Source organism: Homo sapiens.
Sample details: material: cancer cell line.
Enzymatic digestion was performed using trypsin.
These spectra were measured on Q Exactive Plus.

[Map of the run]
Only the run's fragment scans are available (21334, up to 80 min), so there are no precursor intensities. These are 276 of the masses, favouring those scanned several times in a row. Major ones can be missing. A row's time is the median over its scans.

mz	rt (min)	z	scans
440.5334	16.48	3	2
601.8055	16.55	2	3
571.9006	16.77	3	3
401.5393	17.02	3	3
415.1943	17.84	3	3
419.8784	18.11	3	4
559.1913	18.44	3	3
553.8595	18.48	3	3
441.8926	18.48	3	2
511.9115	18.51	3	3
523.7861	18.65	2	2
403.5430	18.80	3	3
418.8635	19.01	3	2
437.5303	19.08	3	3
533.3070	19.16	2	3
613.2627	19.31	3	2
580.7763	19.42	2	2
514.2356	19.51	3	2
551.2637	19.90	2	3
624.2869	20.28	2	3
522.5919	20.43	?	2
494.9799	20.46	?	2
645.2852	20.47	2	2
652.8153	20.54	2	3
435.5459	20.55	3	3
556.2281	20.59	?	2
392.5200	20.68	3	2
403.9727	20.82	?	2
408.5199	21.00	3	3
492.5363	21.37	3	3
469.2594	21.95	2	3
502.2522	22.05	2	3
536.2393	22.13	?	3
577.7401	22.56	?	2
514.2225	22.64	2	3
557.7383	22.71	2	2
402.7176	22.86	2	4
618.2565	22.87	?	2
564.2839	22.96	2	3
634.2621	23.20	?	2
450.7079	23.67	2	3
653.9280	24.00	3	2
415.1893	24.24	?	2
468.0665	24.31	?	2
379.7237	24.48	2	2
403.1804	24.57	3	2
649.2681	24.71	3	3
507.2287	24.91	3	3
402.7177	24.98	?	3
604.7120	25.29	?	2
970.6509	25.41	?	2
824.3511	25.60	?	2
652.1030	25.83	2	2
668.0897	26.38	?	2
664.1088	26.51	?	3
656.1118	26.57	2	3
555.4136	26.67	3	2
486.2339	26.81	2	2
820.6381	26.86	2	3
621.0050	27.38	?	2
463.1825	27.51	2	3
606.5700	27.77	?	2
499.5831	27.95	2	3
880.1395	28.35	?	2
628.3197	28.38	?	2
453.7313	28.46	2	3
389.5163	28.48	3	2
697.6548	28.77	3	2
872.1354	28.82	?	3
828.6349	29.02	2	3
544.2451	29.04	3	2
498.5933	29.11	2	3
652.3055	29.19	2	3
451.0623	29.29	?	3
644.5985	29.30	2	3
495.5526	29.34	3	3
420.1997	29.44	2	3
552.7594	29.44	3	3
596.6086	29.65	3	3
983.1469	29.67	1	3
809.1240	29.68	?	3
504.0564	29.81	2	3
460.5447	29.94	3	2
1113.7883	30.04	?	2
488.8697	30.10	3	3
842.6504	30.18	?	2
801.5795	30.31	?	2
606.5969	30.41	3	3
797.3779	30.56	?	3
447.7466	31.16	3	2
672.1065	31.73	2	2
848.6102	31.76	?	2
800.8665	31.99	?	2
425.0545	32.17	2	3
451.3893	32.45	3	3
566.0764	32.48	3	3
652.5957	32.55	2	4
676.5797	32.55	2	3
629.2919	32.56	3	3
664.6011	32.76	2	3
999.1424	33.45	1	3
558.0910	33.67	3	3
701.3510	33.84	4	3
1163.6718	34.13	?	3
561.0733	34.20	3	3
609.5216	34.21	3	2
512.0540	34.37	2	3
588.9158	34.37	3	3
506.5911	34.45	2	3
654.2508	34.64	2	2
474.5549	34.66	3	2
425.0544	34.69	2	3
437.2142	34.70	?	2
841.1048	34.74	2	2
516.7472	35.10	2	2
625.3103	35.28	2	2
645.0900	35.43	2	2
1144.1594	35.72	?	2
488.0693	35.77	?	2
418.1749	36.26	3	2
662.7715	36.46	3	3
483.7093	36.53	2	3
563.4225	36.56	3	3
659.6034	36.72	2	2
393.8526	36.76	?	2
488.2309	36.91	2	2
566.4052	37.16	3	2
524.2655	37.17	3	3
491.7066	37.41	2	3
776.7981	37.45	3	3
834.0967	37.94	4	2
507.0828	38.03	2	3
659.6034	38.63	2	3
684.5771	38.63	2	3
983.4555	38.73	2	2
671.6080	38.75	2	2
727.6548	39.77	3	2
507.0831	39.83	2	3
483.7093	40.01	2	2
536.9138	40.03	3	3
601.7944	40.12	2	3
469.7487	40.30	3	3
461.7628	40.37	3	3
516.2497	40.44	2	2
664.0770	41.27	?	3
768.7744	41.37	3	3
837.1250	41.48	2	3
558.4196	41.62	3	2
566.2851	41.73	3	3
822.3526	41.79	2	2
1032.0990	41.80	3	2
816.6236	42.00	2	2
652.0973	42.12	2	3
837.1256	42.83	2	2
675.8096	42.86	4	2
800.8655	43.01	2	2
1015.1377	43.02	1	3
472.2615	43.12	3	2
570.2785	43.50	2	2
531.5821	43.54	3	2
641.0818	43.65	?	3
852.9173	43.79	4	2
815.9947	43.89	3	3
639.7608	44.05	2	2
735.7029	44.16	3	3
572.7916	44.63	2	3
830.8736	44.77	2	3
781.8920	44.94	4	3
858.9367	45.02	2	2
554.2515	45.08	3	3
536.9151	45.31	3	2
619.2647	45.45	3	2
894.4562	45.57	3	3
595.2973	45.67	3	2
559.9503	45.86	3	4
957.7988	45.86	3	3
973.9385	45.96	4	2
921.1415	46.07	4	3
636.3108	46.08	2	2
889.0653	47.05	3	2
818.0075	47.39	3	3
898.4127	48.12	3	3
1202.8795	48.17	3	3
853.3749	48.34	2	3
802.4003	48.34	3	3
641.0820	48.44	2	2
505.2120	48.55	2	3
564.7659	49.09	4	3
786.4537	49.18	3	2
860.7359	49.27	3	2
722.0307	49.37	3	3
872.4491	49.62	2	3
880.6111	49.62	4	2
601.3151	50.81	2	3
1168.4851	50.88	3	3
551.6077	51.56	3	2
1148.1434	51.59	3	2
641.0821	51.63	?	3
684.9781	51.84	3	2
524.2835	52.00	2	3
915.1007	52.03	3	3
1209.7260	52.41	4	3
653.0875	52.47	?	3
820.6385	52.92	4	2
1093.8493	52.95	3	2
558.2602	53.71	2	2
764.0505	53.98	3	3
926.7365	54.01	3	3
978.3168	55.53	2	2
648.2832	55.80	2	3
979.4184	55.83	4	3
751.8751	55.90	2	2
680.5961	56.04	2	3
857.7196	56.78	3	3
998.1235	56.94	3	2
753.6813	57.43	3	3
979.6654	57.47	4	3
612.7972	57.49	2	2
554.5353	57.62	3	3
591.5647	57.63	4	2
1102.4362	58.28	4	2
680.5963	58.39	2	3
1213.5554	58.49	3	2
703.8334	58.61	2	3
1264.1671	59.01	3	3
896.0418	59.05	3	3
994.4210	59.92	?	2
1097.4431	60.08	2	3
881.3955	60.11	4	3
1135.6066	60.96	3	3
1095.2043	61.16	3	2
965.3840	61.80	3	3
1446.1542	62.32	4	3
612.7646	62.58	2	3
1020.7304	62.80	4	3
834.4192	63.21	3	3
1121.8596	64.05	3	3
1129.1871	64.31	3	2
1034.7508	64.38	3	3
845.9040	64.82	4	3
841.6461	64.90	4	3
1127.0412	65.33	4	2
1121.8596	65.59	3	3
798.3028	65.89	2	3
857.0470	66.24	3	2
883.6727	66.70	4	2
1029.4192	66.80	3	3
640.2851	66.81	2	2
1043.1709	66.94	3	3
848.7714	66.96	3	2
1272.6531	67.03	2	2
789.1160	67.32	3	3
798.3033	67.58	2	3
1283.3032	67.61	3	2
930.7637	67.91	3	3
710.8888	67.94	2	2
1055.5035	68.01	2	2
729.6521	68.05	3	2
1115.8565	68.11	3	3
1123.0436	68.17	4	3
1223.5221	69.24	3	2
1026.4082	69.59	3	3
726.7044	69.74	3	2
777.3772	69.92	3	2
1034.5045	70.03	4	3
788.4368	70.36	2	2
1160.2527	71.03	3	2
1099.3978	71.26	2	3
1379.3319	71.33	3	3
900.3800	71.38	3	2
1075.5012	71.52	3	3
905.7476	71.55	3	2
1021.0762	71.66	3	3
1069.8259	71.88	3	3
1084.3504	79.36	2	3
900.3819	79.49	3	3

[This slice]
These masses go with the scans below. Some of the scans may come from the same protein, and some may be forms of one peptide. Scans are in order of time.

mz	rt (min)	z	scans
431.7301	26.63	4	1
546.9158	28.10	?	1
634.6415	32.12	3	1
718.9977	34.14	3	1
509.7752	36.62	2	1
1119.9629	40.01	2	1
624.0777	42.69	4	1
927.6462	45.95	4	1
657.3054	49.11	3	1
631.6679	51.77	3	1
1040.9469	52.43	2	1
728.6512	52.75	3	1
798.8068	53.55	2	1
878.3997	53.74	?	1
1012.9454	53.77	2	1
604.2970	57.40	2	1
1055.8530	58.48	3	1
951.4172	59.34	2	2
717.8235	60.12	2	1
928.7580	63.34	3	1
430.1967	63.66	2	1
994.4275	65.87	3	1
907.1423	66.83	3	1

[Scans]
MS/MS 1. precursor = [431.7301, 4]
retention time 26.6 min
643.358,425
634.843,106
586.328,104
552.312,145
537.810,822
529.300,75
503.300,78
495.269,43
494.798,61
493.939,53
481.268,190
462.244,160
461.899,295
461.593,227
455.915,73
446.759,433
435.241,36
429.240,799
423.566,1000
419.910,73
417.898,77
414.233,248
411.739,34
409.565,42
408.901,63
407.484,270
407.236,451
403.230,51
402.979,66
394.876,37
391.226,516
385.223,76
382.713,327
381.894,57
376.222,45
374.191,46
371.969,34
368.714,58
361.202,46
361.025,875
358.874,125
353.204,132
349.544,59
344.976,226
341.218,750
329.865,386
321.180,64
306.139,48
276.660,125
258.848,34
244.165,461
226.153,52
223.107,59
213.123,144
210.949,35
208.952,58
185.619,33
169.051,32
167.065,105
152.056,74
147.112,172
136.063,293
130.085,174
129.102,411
Matched peaks:
147.11  y1
244.17  y2
341.22  y3
552.31  y5
276.66  y5^2
185.62  b3^2
382.71  b7^2
446.76  b8^2
503.30  b9^2
461.90  b12^3
129.10  y1-H2O
130.09  y1-NH3
226.15  y2-H2O
353.20  b3-NH3
537.81  b10-H3PO4^2
643.36  b12-H3PO4^2
407.24  prec-H3PO4^4
407.48  prec-H3PO4^4 iso1
Sequence: RGRPPAEKLS(+79.97)PNPPK (99%)

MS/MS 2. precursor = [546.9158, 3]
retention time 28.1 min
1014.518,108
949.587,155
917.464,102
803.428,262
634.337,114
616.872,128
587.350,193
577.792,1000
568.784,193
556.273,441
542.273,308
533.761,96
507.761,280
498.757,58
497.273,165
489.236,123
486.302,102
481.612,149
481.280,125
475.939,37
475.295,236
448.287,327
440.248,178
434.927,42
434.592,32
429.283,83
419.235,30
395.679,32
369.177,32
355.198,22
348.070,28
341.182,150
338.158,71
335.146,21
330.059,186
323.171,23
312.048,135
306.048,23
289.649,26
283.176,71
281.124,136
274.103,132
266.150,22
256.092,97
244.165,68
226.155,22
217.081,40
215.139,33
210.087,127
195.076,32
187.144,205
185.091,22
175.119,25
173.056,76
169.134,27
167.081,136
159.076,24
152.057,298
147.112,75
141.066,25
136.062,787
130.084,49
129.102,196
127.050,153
Matched peaks:
147.11  y1
429.28  y4
486.30  y5
587.35  y6
803.43  y8
917.46  y9
1014.52  y10
507.76  y10^2
173.06  b2
274.10  b3
129.10  y1-H2O
130.08  y1-NH3
498.76  y10-H2O^2
542.27  y11-H3PO4^2
577.79  y12-H3PO4^2
634.34  y13-H3PO4^2
256.09  b3-H2O
369.18  b4-H2O
283.18  int PGK
Sequence: GDTLAS(+79.97)PNSETGPGKK (99%)

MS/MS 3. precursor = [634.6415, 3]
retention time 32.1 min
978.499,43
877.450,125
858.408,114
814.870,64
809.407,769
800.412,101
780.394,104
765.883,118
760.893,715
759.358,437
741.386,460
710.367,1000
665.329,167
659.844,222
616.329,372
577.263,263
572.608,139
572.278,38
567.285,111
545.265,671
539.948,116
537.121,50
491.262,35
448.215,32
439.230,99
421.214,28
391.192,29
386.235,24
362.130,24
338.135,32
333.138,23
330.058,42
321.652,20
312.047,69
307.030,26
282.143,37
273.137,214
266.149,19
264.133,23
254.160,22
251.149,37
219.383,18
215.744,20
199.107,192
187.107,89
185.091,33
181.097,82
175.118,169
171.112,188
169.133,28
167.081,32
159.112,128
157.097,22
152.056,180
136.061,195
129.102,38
Matched peaks:
175.12  y1
391.19  y3
448.22  y4
545.27  y5
273.14  y5^2
741.39  y7
759.36  y14^2
858.41  y16^2
572.61  y16^3
187.11  b2
264.13  y5-H2O^2
978.50  y10-H3PO4
616.33  y12-H3PO4^2
659.84  y13-H3PO4^2
710.37  y14-H3PO4^2
760.89  y15-H3PO4^2
266.15  b3-H2O
809.41  b8-NH3
159.11  a2
157.10  int SP-CO
167.08  int SP-H2O
171.11  int PT-CO
181.10  int PT-H2O
185.09  int SP
199.11  int PT
254.16  int PR
Sequence: VSPTTSPRPAS(+79.97)PVPGSER (99%)

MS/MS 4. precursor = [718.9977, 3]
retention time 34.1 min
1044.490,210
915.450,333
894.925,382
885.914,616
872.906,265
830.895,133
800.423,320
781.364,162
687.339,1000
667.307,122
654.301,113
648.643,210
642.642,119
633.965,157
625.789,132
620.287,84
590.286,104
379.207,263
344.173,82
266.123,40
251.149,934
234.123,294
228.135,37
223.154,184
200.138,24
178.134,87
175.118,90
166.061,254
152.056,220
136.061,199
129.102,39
Matched peaks:
175.12  y1
590.29  y5
687.34  y6
344.17  y6^2
800.42  y7
915.45  y8
1044.49  y9
251.15  b2
379.21  b3
625.79  y11-H3PO4^2
223.15  a2
200.14  int QV-CO
228.14  int QV
266.12  int HQ
Sequence: LHQVVETS(+79.97)HEDLPASQER (90%); alternatively LHQVVET(+79.97)SHEDLPASQER (10%)
Positional isomers that this scan does not fully resolve.

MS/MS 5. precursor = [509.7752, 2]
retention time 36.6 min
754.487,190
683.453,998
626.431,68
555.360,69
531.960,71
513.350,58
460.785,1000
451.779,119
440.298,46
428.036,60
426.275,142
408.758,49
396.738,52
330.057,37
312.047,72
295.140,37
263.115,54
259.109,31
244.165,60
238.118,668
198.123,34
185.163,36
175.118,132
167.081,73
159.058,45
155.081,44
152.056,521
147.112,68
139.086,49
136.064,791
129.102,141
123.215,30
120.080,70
Matched peaks:
147.11  y1
244.17  y2
513.35  y4
626.43  y5
683.45  y6
754.49  y7
426.28  y8^2
129.10  y1-H2O
167.08  b2-H3PO4
238.12  b3-H3PO4
295.14  b4-H3PO4
460.79  prec-H3PO4^2
440.30  int GLLR
Sequence: S(+79.97)PAGLLRPK (99%)

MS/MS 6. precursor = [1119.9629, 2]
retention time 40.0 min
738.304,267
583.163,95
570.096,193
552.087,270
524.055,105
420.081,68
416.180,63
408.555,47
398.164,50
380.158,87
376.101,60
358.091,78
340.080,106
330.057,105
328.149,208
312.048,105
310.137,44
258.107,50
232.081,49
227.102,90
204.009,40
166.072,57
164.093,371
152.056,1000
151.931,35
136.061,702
Matched peaks:
738.30  y6
258.11  b3
416.18  b5
398.16  b5-H2O
Sequence: EGAASPAPET(+79.97)PQPTSPETS(+79.97)PK (15%); alternatively EGAASPAPETPQPTS(+79.97)PETS(+79.97)PK (15%); alternatively EGAAS(+79.97)PAPETPQPTSPETS(+79.97)PK (15%)
Positional isomers that this scan does not fully resolve.

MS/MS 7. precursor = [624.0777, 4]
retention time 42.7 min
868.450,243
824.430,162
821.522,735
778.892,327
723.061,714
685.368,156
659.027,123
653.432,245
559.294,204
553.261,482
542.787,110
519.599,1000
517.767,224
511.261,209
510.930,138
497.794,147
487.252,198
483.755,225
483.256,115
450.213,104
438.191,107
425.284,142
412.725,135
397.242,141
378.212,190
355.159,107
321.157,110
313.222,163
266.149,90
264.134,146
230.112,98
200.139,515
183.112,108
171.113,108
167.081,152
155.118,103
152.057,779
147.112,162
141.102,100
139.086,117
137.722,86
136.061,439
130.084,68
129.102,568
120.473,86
Matched peaks:
147.11  y1
183.11  y3^2
559.29  y5
378.21  y7^2
129.10  b2^2
653.43  b6
821.52  b8
200.14  y2-H2O
412.73  y8-H3PO4^2
230.11  int GAT
266.15  int PAP
355.16  int PEGA
397.24  int PSVL
553.26  int PPEGAT
Sequence: KKPSVLPAPPEGATPTS(+79.97)PVGHFAK (80%); alternatively KKPSVLPAPPEGAT(+79.97)PTSPVGHFAK (5%)
Positional isomers that this scan does not fully resolve.

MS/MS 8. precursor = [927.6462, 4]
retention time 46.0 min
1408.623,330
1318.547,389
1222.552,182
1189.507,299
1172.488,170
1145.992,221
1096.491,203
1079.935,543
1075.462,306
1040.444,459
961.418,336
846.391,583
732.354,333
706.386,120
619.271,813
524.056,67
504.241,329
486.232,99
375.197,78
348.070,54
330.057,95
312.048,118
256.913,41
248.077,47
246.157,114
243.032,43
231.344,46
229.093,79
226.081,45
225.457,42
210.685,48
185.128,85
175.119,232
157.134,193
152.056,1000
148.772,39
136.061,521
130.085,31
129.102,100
Matched peaks:
175.12  y1
246.16  y2
375.20  y3
504.24  y4
619.27  y5
732.35  y6
846.39  y7
961.42  y8
1075.46  y9
1189.51  y10
1318.55  y11
185.13  b2
706.39  b7
1222.55  b11
1408.62  b13
1145.99  b20^2
486.23  y4-H2O
1172.49  y10-NH3
1040.44  b19-H3PO4^2
157.13  a2
229.09  int NN
Sequence: ALEGVHVEEEEGEKTEDES(+79.97)LVENNDNIDEEAR (55%); alternatively ALEGVHVEEEEGEKT(+79.97)EDESLVENNDNIDEEAR (40%)
Positional isomers that this scan does not fully resolve.

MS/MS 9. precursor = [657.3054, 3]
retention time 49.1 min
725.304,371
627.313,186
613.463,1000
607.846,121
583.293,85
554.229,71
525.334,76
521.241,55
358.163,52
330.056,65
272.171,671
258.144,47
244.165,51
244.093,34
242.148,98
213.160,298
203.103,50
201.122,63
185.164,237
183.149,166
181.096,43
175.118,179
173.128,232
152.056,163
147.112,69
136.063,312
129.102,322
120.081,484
Matched peaks:
175.12  y1
272.17  y2
554.23  y4
725.30  y6
213.16  b2
525.33  b5
627.31  y6-H3PO4
185.16  a2
242.15  int LQ
244.09  int QD
120.08  immonium F
Sequence: VLLQASQDENFGNTT(+79.97)PR (75%); alternatively VLLQASQDENFGNT(+79.97)TPR (10%)
Positional isomers that this scan does not fully resolve.

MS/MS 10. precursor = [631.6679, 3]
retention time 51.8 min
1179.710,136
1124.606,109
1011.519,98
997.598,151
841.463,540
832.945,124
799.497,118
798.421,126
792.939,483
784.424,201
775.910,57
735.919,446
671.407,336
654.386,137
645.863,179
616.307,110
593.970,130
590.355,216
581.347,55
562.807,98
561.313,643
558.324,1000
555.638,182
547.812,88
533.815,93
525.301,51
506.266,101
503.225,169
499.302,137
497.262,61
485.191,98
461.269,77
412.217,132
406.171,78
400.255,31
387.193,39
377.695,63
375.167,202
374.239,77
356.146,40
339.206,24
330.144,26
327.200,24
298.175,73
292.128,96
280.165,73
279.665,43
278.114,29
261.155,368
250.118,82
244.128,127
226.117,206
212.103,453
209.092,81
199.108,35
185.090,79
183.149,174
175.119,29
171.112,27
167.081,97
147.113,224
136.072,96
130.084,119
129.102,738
Matched peaks:
147.11  y1
261.16  y2
374.24  y3
461.27  y4
558.32  y5
279.67  y5^2
671.41  y6
799.50  y7
400.26  y7^2
997.60  y9
499.30  y9^2
593.97  y15^3
616.31  b5
129.10  y1-H2O
130.08  y1-NH3
244.13  y2-NH3
654.39  y6-NH3
327.20  y6-H2O^2
533.82  y10-H3PO4^2
1179.71  y11-H3PO4
590.36  y11-H3PO4^2
735.92  y13-H3PO4^2
792.94  y14-H3PO4^2
841.46  y15-H3PO4^2
1124.61  b10-H3PO4
562.81  b10-H3PO4^2
183.15  a2
167.08  int PS-H2O
171.11  int PT-CO
185.09  int PS
199.11  int PT
212.10  int PN
250.12  int NY-CO
278.11  int NY
280.17  int LPS-H2O
292.13  int YQ
298.18  int LPS
375.17  int PNY
406.17  int NYQ
412.22  int PSIN
503.23  int PNYQ
Sequence: IPNYQLS(+79.97)PTKLPSINK (99%)

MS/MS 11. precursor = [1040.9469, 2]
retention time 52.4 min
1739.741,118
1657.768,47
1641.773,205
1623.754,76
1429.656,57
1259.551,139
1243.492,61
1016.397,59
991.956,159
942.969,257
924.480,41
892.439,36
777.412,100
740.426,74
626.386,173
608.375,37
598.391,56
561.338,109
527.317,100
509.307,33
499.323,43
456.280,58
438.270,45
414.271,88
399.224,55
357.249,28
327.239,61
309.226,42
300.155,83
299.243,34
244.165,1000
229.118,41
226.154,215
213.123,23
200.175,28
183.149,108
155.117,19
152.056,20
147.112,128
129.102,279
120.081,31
Matched peaks:
147.11  y1
244.17  y2
357.25  y3
414.27  y4
561.34  y5
777.41  y7
892.44  y8
327.24  b3
456.28  b4
527.32  b5
626.39  b6
740.43  b7
129.10  y1-H2O
226.15  y2-H2O
1243.49  y11-H3PO4
309.23  b3-H2O
438.27  b4-H2O
509.31  b5-H2O
608.38  b6-H2O
924.48  b9-H3PO4
1739.74  b16-H3PO4
200.18  a2
299.24  a3
499.32  a5
598.39  a6
991.96  prec-H3PO4^2
229.12  int VE
300.16  int VEA
399.22  int VVEA
120.08  immonium F
Sequence: KVVEAVNS(+79.97)DS(+79.97)DSEFGIPK (99%)

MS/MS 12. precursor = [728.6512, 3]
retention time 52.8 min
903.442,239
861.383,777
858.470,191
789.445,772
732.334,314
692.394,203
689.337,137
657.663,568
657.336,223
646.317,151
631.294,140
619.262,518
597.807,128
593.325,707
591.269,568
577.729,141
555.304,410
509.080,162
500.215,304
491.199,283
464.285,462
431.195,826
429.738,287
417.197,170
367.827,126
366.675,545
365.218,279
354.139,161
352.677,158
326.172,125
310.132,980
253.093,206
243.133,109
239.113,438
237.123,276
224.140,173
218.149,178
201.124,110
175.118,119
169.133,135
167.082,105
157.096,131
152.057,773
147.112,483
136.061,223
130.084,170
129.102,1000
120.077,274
Matched peaks:
147.11  y1
218.15  y2
365.22  y3
464.29  y4
593.33  y5
692.39  y6
789.45  y7
239.11  b2
354.14  b3
491.20  b4
619.26  b5
310.13  b5^2
732.33  b6
366.68  b6^2
861.38  b7
431.20  b7^2
129.10  y1-H2O
130.08  y1-NH3
201.12  y2-NH3
858.47  y8-H3PO4
429.74  y8-H3PO4^2
243.13  int LE
253.09  int HD
326.17  int PVE
Sequence: THDHQLESS(+79.97)LS(+79.97)PVEVFAK (50%); alternatively THDHQLES(+79.97)SLS(+79.97)PVEVFAK (50%)
Positional isomers that this scan does not fully resolve.

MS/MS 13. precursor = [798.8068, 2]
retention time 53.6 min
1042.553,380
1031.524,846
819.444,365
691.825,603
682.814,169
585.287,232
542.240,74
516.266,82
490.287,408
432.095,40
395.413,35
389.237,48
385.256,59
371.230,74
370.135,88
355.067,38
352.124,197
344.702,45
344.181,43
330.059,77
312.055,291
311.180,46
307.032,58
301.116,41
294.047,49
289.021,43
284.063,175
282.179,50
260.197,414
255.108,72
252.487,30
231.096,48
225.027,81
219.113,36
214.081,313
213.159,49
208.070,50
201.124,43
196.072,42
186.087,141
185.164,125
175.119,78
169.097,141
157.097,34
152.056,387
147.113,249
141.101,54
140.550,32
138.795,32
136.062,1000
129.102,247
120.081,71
Matched peaks:
147.11  y1
260.20  y2
389.24  y3
490.29  y4
819.44  y7
1031.52  y9
516.27  y9^2
225.03  b2
312.06  b3
129.10  y1-H2O
371.23  y3-H2O
214.08  b3-H3PO4
294.05  b3-H2O
301.12  b4-H3PO4
284.06  a3
231.10  int TE
344.18  int EIT
Sequence: S(+79.97)GSSS(+79.97)PDSEITELK (70%); alternatively SGS(+79.97)SS(+79.97)PDSEITELK (20%)
Positional isomers that this scan does not fully resolve.

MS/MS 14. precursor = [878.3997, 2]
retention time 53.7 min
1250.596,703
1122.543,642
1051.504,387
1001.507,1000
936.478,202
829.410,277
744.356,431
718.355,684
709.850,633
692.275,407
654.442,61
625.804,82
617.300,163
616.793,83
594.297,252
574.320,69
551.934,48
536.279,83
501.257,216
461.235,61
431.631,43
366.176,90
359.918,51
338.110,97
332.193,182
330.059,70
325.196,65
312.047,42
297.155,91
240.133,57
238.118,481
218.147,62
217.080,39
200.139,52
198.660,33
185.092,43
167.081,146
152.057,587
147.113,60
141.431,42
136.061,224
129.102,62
Matched peaks:
147.11  y1
218.15  y2
332.19  y3
461.24  y4
574.32  y5
936.48  y8
1051.50  y9
1122.54  y10
1250.60  y11
625.80  y11^2
709.85  y13^2
338.11  b3
129.10  y1-H2O
200.14  y2-H2O
616.79  y11-H2O^2
744.36  y14-H3PO4^2
240.13  b3-H3PO4
536.28  b6-H3PO4
829.41  prec-H3PO4^2
297.16  int PAQ
Sequence: GLS(+79.97)PAQADSQFLENAK (99%)

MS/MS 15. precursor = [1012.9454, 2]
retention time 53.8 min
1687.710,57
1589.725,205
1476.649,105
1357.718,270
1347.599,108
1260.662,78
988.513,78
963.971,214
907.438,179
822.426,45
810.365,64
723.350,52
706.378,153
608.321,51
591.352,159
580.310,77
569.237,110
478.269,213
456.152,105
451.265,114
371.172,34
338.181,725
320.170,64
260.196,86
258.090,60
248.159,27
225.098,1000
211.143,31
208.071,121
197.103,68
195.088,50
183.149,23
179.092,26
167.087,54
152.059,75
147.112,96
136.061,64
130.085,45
Matched peaks:
147.11  y1
260.20  y2
478.27  y4
591.35  y5
706.38  y6
1687.71  y14
225.10  b2
338.18  b3
451.27  b4
580.31  b5
810.37  b7
130.09  y1-NH3
988.51  y9-H3PO4
1347.60  y12-H3PO4
1476.65  y13-H3PO4
1589.73  y14-H3PO4
320.17  b3-H2O
197.10  a2
Sequence: SHILEDDENS(+79.97)VDISMLK (99%)

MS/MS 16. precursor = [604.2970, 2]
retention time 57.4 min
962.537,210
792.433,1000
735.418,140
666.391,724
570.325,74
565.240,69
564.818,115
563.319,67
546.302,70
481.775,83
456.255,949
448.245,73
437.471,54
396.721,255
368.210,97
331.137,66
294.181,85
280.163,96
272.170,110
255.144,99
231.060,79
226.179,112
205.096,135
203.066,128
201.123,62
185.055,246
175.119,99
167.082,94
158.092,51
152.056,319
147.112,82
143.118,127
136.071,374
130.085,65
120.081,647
Matched peaks:
175.12  y1
272.17  y2
456.26  y4
666.39  y6
205.10  b2
158.09  y1-NH3
255.14  y2-NH3
735.42  y7-H3PO4
368.21  y7-H3PO4^2
792.43  y8-H3PO4
396.72  y8-H3PO4^2
962.54  y10-H3PO4
481.78  y10-H3PO4^2
120.08  immonium F
Sequence: FGLGS(+79.97)PLPSPR (99%)

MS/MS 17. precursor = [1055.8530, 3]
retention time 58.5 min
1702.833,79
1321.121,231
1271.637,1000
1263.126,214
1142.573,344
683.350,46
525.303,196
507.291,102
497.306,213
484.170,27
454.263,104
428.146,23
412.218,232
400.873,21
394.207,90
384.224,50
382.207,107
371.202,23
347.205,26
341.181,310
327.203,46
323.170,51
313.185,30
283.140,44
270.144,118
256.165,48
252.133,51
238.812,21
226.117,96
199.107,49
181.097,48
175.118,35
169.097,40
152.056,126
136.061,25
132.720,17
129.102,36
Matched peaks:
175.12  y1
347.21  y3
1142.57  y10
1321.12  y25^2
169.10  b2
270.14  b3
341.18  b4
412.22  b5
525.30  b6
1702.83  y16-H3PO4
252.13  b3-H2O
323.17  b4-H2O
394.21  b5-H2O
507.29  b6-H2O
313.19  a4
384.22  a5
497.31  a6
181.10  int PT-H2O
199.11  int PT
226.12  int PQ
256.17  int AAL
283.14  int PQG
382.21  int PQGV
454.26  int PTAAL
Sequence: APTAALPQGVVMAASPGSLHS(+79.97)PQQLAEEATR (65%); alternatively APTAALPQGVVMAASPGS(+79.97)LHSPQQLAEEATR (15%); alternatively APTAALPQGVVMAAS(+79.97)PGSLHSPQQLAEEATR (10%)
Positional isomers that this scan does not fully resolve.

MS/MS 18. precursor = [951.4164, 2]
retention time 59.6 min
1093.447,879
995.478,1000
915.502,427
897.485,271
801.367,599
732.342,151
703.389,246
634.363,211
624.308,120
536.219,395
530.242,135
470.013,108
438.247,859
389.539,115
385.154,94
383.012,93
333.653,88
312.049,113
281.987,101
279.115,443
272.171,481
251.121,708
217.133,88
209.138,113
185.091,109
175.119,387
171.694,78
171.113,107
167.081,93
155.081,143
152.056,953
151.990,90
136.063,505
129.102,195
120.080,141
Matched peaks:
175.12  y1
272.17  y2
536.22  y4
732.34  y6
1093.45  y9
279.12  b2
438.25  y4-H3PO4
634.36  y6-H3PO4
801.37  y7-H3PO4
251.12  a2
171.11  int GL
120.08  immonium F
Sequence: MFVSSSGLPPS(+79.97)PVPS(+79.97)PR (85%)

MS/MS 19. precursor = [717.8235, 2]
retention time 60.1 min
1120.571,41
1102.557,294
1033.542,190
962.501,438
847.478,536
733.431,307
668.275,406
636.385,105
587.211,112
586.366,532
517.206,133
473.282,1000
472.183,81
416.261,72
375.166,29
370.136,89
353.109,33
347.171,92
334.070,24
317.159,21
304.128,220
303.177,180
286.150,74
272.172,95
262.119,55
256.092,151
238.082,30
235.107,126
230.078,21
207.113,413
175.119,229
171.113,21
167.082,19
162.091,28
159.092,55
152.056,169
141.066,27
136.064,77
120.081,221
Matched peaks:
175.12  y1
303.18  y2
416.26  y3
473.28  y4
586.37  y5
733.43  y6
847.48  y7
962.50  y8
1033.54  y9
235.11  b2
286.15  y2-NH3
1102.56  y10-H3PO4
304.13  b3-H3PO4
375.17  b4-H3PO4
207.11  a2
171.11  int IG
230.08  int DN
262.12  int NF
120.08  immonium F
Sequence: SFS(+79.97)ADNFIGIQR (90%); alternatively S(+79.97)FSADNFIGIQR (10%)
Positional isomers that this scan does not fully resolve.

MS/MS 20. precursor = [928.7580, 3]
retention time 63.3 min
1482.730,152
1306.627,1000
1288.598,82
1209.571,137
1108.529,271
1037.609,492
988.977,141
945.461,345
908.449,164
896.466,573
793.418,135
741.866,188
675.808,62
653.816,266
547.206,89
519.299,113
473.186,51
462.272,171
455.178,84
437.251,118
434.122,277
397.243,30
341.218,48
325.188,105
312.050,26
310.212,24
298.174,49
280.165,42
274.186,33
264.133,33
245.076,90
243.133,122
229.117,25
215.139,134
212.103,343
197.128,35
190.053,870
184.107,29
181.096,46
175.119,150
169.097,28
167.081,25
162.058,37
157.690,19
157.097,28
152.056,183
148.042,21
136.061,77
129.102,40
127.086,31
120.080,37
Matched peaks:
175.12  y1
274.19  y2
437.25  y3
793.42  y6
908.45  y7
1108.53  y9
1209.57  y10
1306.63  y11
653.82  y11^2
325.19  int PNL
Sequence: YPS(+79.97)PPMGSVSAPNLPTAEDNLEYVR (40%); alternatively YPSPPMGSVS(+79.97)APNLPTAEDNLEYVR (35%); alternatively YPSPPMGS(+79.97)VSAPNLPTAEDNLEYVR (10%)
Positional isomers that this scan does not fully resolve.

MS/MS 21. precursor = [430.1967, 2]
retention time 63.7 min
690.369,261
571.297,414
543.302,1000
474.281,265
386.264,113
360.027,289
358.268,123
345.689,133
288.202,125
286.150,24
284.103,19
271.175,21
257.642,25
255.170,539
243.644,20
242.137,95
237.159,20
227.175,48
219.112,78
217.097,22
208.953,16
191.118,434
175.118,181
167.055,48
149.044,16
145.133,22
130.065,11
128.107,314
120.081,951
Matched peaks: none made
Sequence: not identified

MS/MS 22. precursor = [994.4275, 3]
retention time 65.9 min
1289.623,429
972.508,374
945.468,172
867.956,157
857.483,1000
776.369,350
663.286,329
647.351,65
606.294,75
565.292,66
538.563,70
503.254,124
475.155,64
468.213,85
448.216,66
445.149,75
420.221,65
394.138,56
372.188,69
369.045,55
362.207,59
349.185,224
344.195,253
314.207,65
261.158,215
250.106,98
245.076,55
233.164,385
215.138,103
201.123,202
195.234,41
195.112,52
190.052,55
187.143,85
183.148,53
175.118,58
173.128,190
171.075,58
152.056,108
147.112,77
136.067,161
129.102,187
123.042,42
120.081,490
Matched peaks:
175.12  y1
420.22  y4
647.35  y6
857.48  y8
972.51  y9
1289.62  y12
201.12  b2
314.21  b3
173.13  a2
245.08  int ED
448.22  int NFVS
120.08  immonium F
Sequence: TVLY(+79.97)NDDSDNDNFVSTEDPLNLGTSR (65%); alternatively TVLYNDDS(+79.97)DNDNFVSTEDPLNLGTSR (25%)
Positional isomers that this scan does not fully resolve.

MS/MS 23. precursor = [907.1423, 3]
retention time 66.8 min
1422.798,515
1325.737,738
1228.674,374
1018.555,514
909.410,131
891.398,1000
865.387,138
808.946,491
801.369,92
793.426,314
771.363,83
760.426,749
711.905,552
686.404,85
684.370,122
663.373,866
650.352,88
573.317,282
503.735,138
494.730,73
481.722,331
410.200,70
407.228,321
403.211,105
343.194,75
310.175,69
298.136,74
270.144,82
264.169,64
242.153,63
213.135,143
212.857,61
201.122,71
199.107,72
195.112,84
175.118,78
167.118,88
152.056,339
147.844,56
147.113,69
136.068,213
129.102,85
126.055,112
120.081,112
Matched peaks:
175.12  y1
650.35  y6
1018.56  y10
1228.67  y12
1325.74  y13
663.37  y13^2
1422.80  y14
711.91  y14^2
760.43  y15^2
808.95  y16^2
199.11  b2
909.41  b8
891.40  b8-H2O
167.12  int PP-CO
195.11  int PP
201.12  int LS
120.08  immonium F
Sequence: TPVFVS(+79.97)PTPPPPPPPLPSALSTSSLR (60%); alternatively T(+79.97)PVFVSPTPPPPPPPLPSALSTSSLR (25%); alternatively TPVFVSPT(+79.97)PPPPPPPLPSALSTSSLR (5%)
Positional isomers that this scan does not fully resolve.

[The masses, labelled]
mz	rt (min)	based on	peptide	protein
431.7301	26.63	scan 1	RGRPPAEKLS(+79.97)PNPPK	SMARCA2
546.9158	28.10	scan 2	GDTLAS(+79.97)PNSETGPGKK	ARHGAP25
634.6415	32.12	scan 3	VSPTTSPRPAS(+79.97)PVPGSER	GAS2L1
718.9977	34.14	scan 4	LHQVVETS(+79.97)HEDLPASQER (site uncertain)	BUB1
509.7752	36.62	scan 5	S(+79.97)PAGLLRPK	TNRC18
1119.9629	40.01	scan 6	EGAASPAPET(+79.97)PQPTSPETS(+79.97)PK (only a guess)	CCDC9, if the peptide is right
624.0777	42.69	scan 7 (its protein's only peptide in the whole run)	KKPSVLPAPPEGATPTS(+79.97)PVGHFAK (site uncertain)	FOXO4 (rests on one peptide)
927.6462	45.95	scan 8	ALEGVHVEEEEGEKTEDES(+79.97)LVENNDNIDEEAR (site uncertain)	NASP
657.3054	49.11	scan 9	VLLQASQDENFGNTT(+79.97)PR (site uncertain)	NUP107
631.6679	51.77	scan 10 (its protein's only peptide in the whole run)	IPNYQLS(+79.97)PTKLPSINK	NBN (rests on one peptide)
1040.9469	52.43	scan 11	KVVEAVNS(+79.97)DS(+79.97)DSEFGIPK	TOP2B
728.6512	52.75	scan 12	THDHQLESS(+79.97)LS(+79.97)PVEVFAK (site uncertain)	DSN1
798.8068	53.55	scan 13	S(+79.97)GSSS(+79.97)PDSEITELK (site uncertain)	CTPS1
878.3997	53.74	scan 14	GLS(+79.97)PAQADSQFLENAK	EPB41L2
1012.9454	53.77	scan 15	SHILEDDENS(+79.97)VDISMLK	WDHD1
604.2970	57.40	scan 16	FGLGS(+79.97)PLPSPR	NFATC4
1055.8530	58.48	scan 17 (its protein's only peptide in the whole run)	APTAALPQGVVMAASPGSLHS(+79.97)PQQLAEEATR (site uncertain)	CREM (rests on one peptide)
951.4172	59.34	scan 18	MFVSSSGLPPS(+79.97)PVPS(+79.97)PR	PABIR2
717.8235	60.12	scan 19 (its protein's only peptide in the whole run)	SFS(+79.97)ADNFIGIQR (site uncertain)	CCNYL1 (rests on one peptide)
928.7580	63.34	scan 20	YPS(+79.97)PPMGSVSAPNLPTAEDNLEYVR (site uncertain)	CRKL
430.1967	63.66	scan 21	unknown	-
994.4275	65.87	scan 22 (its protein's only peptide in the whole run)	TVLY(+79.97)NDDSDNDNFVSTEDPLNLGTSR (site uncertain)	BRWD3 (rests on one peptide)
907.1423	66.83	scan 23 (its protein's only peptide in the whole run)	TPVFVS(+79.97)PTPPPPPPPLPSALSTSSLR (site uncertain)	WASF1 (rests on one peptide)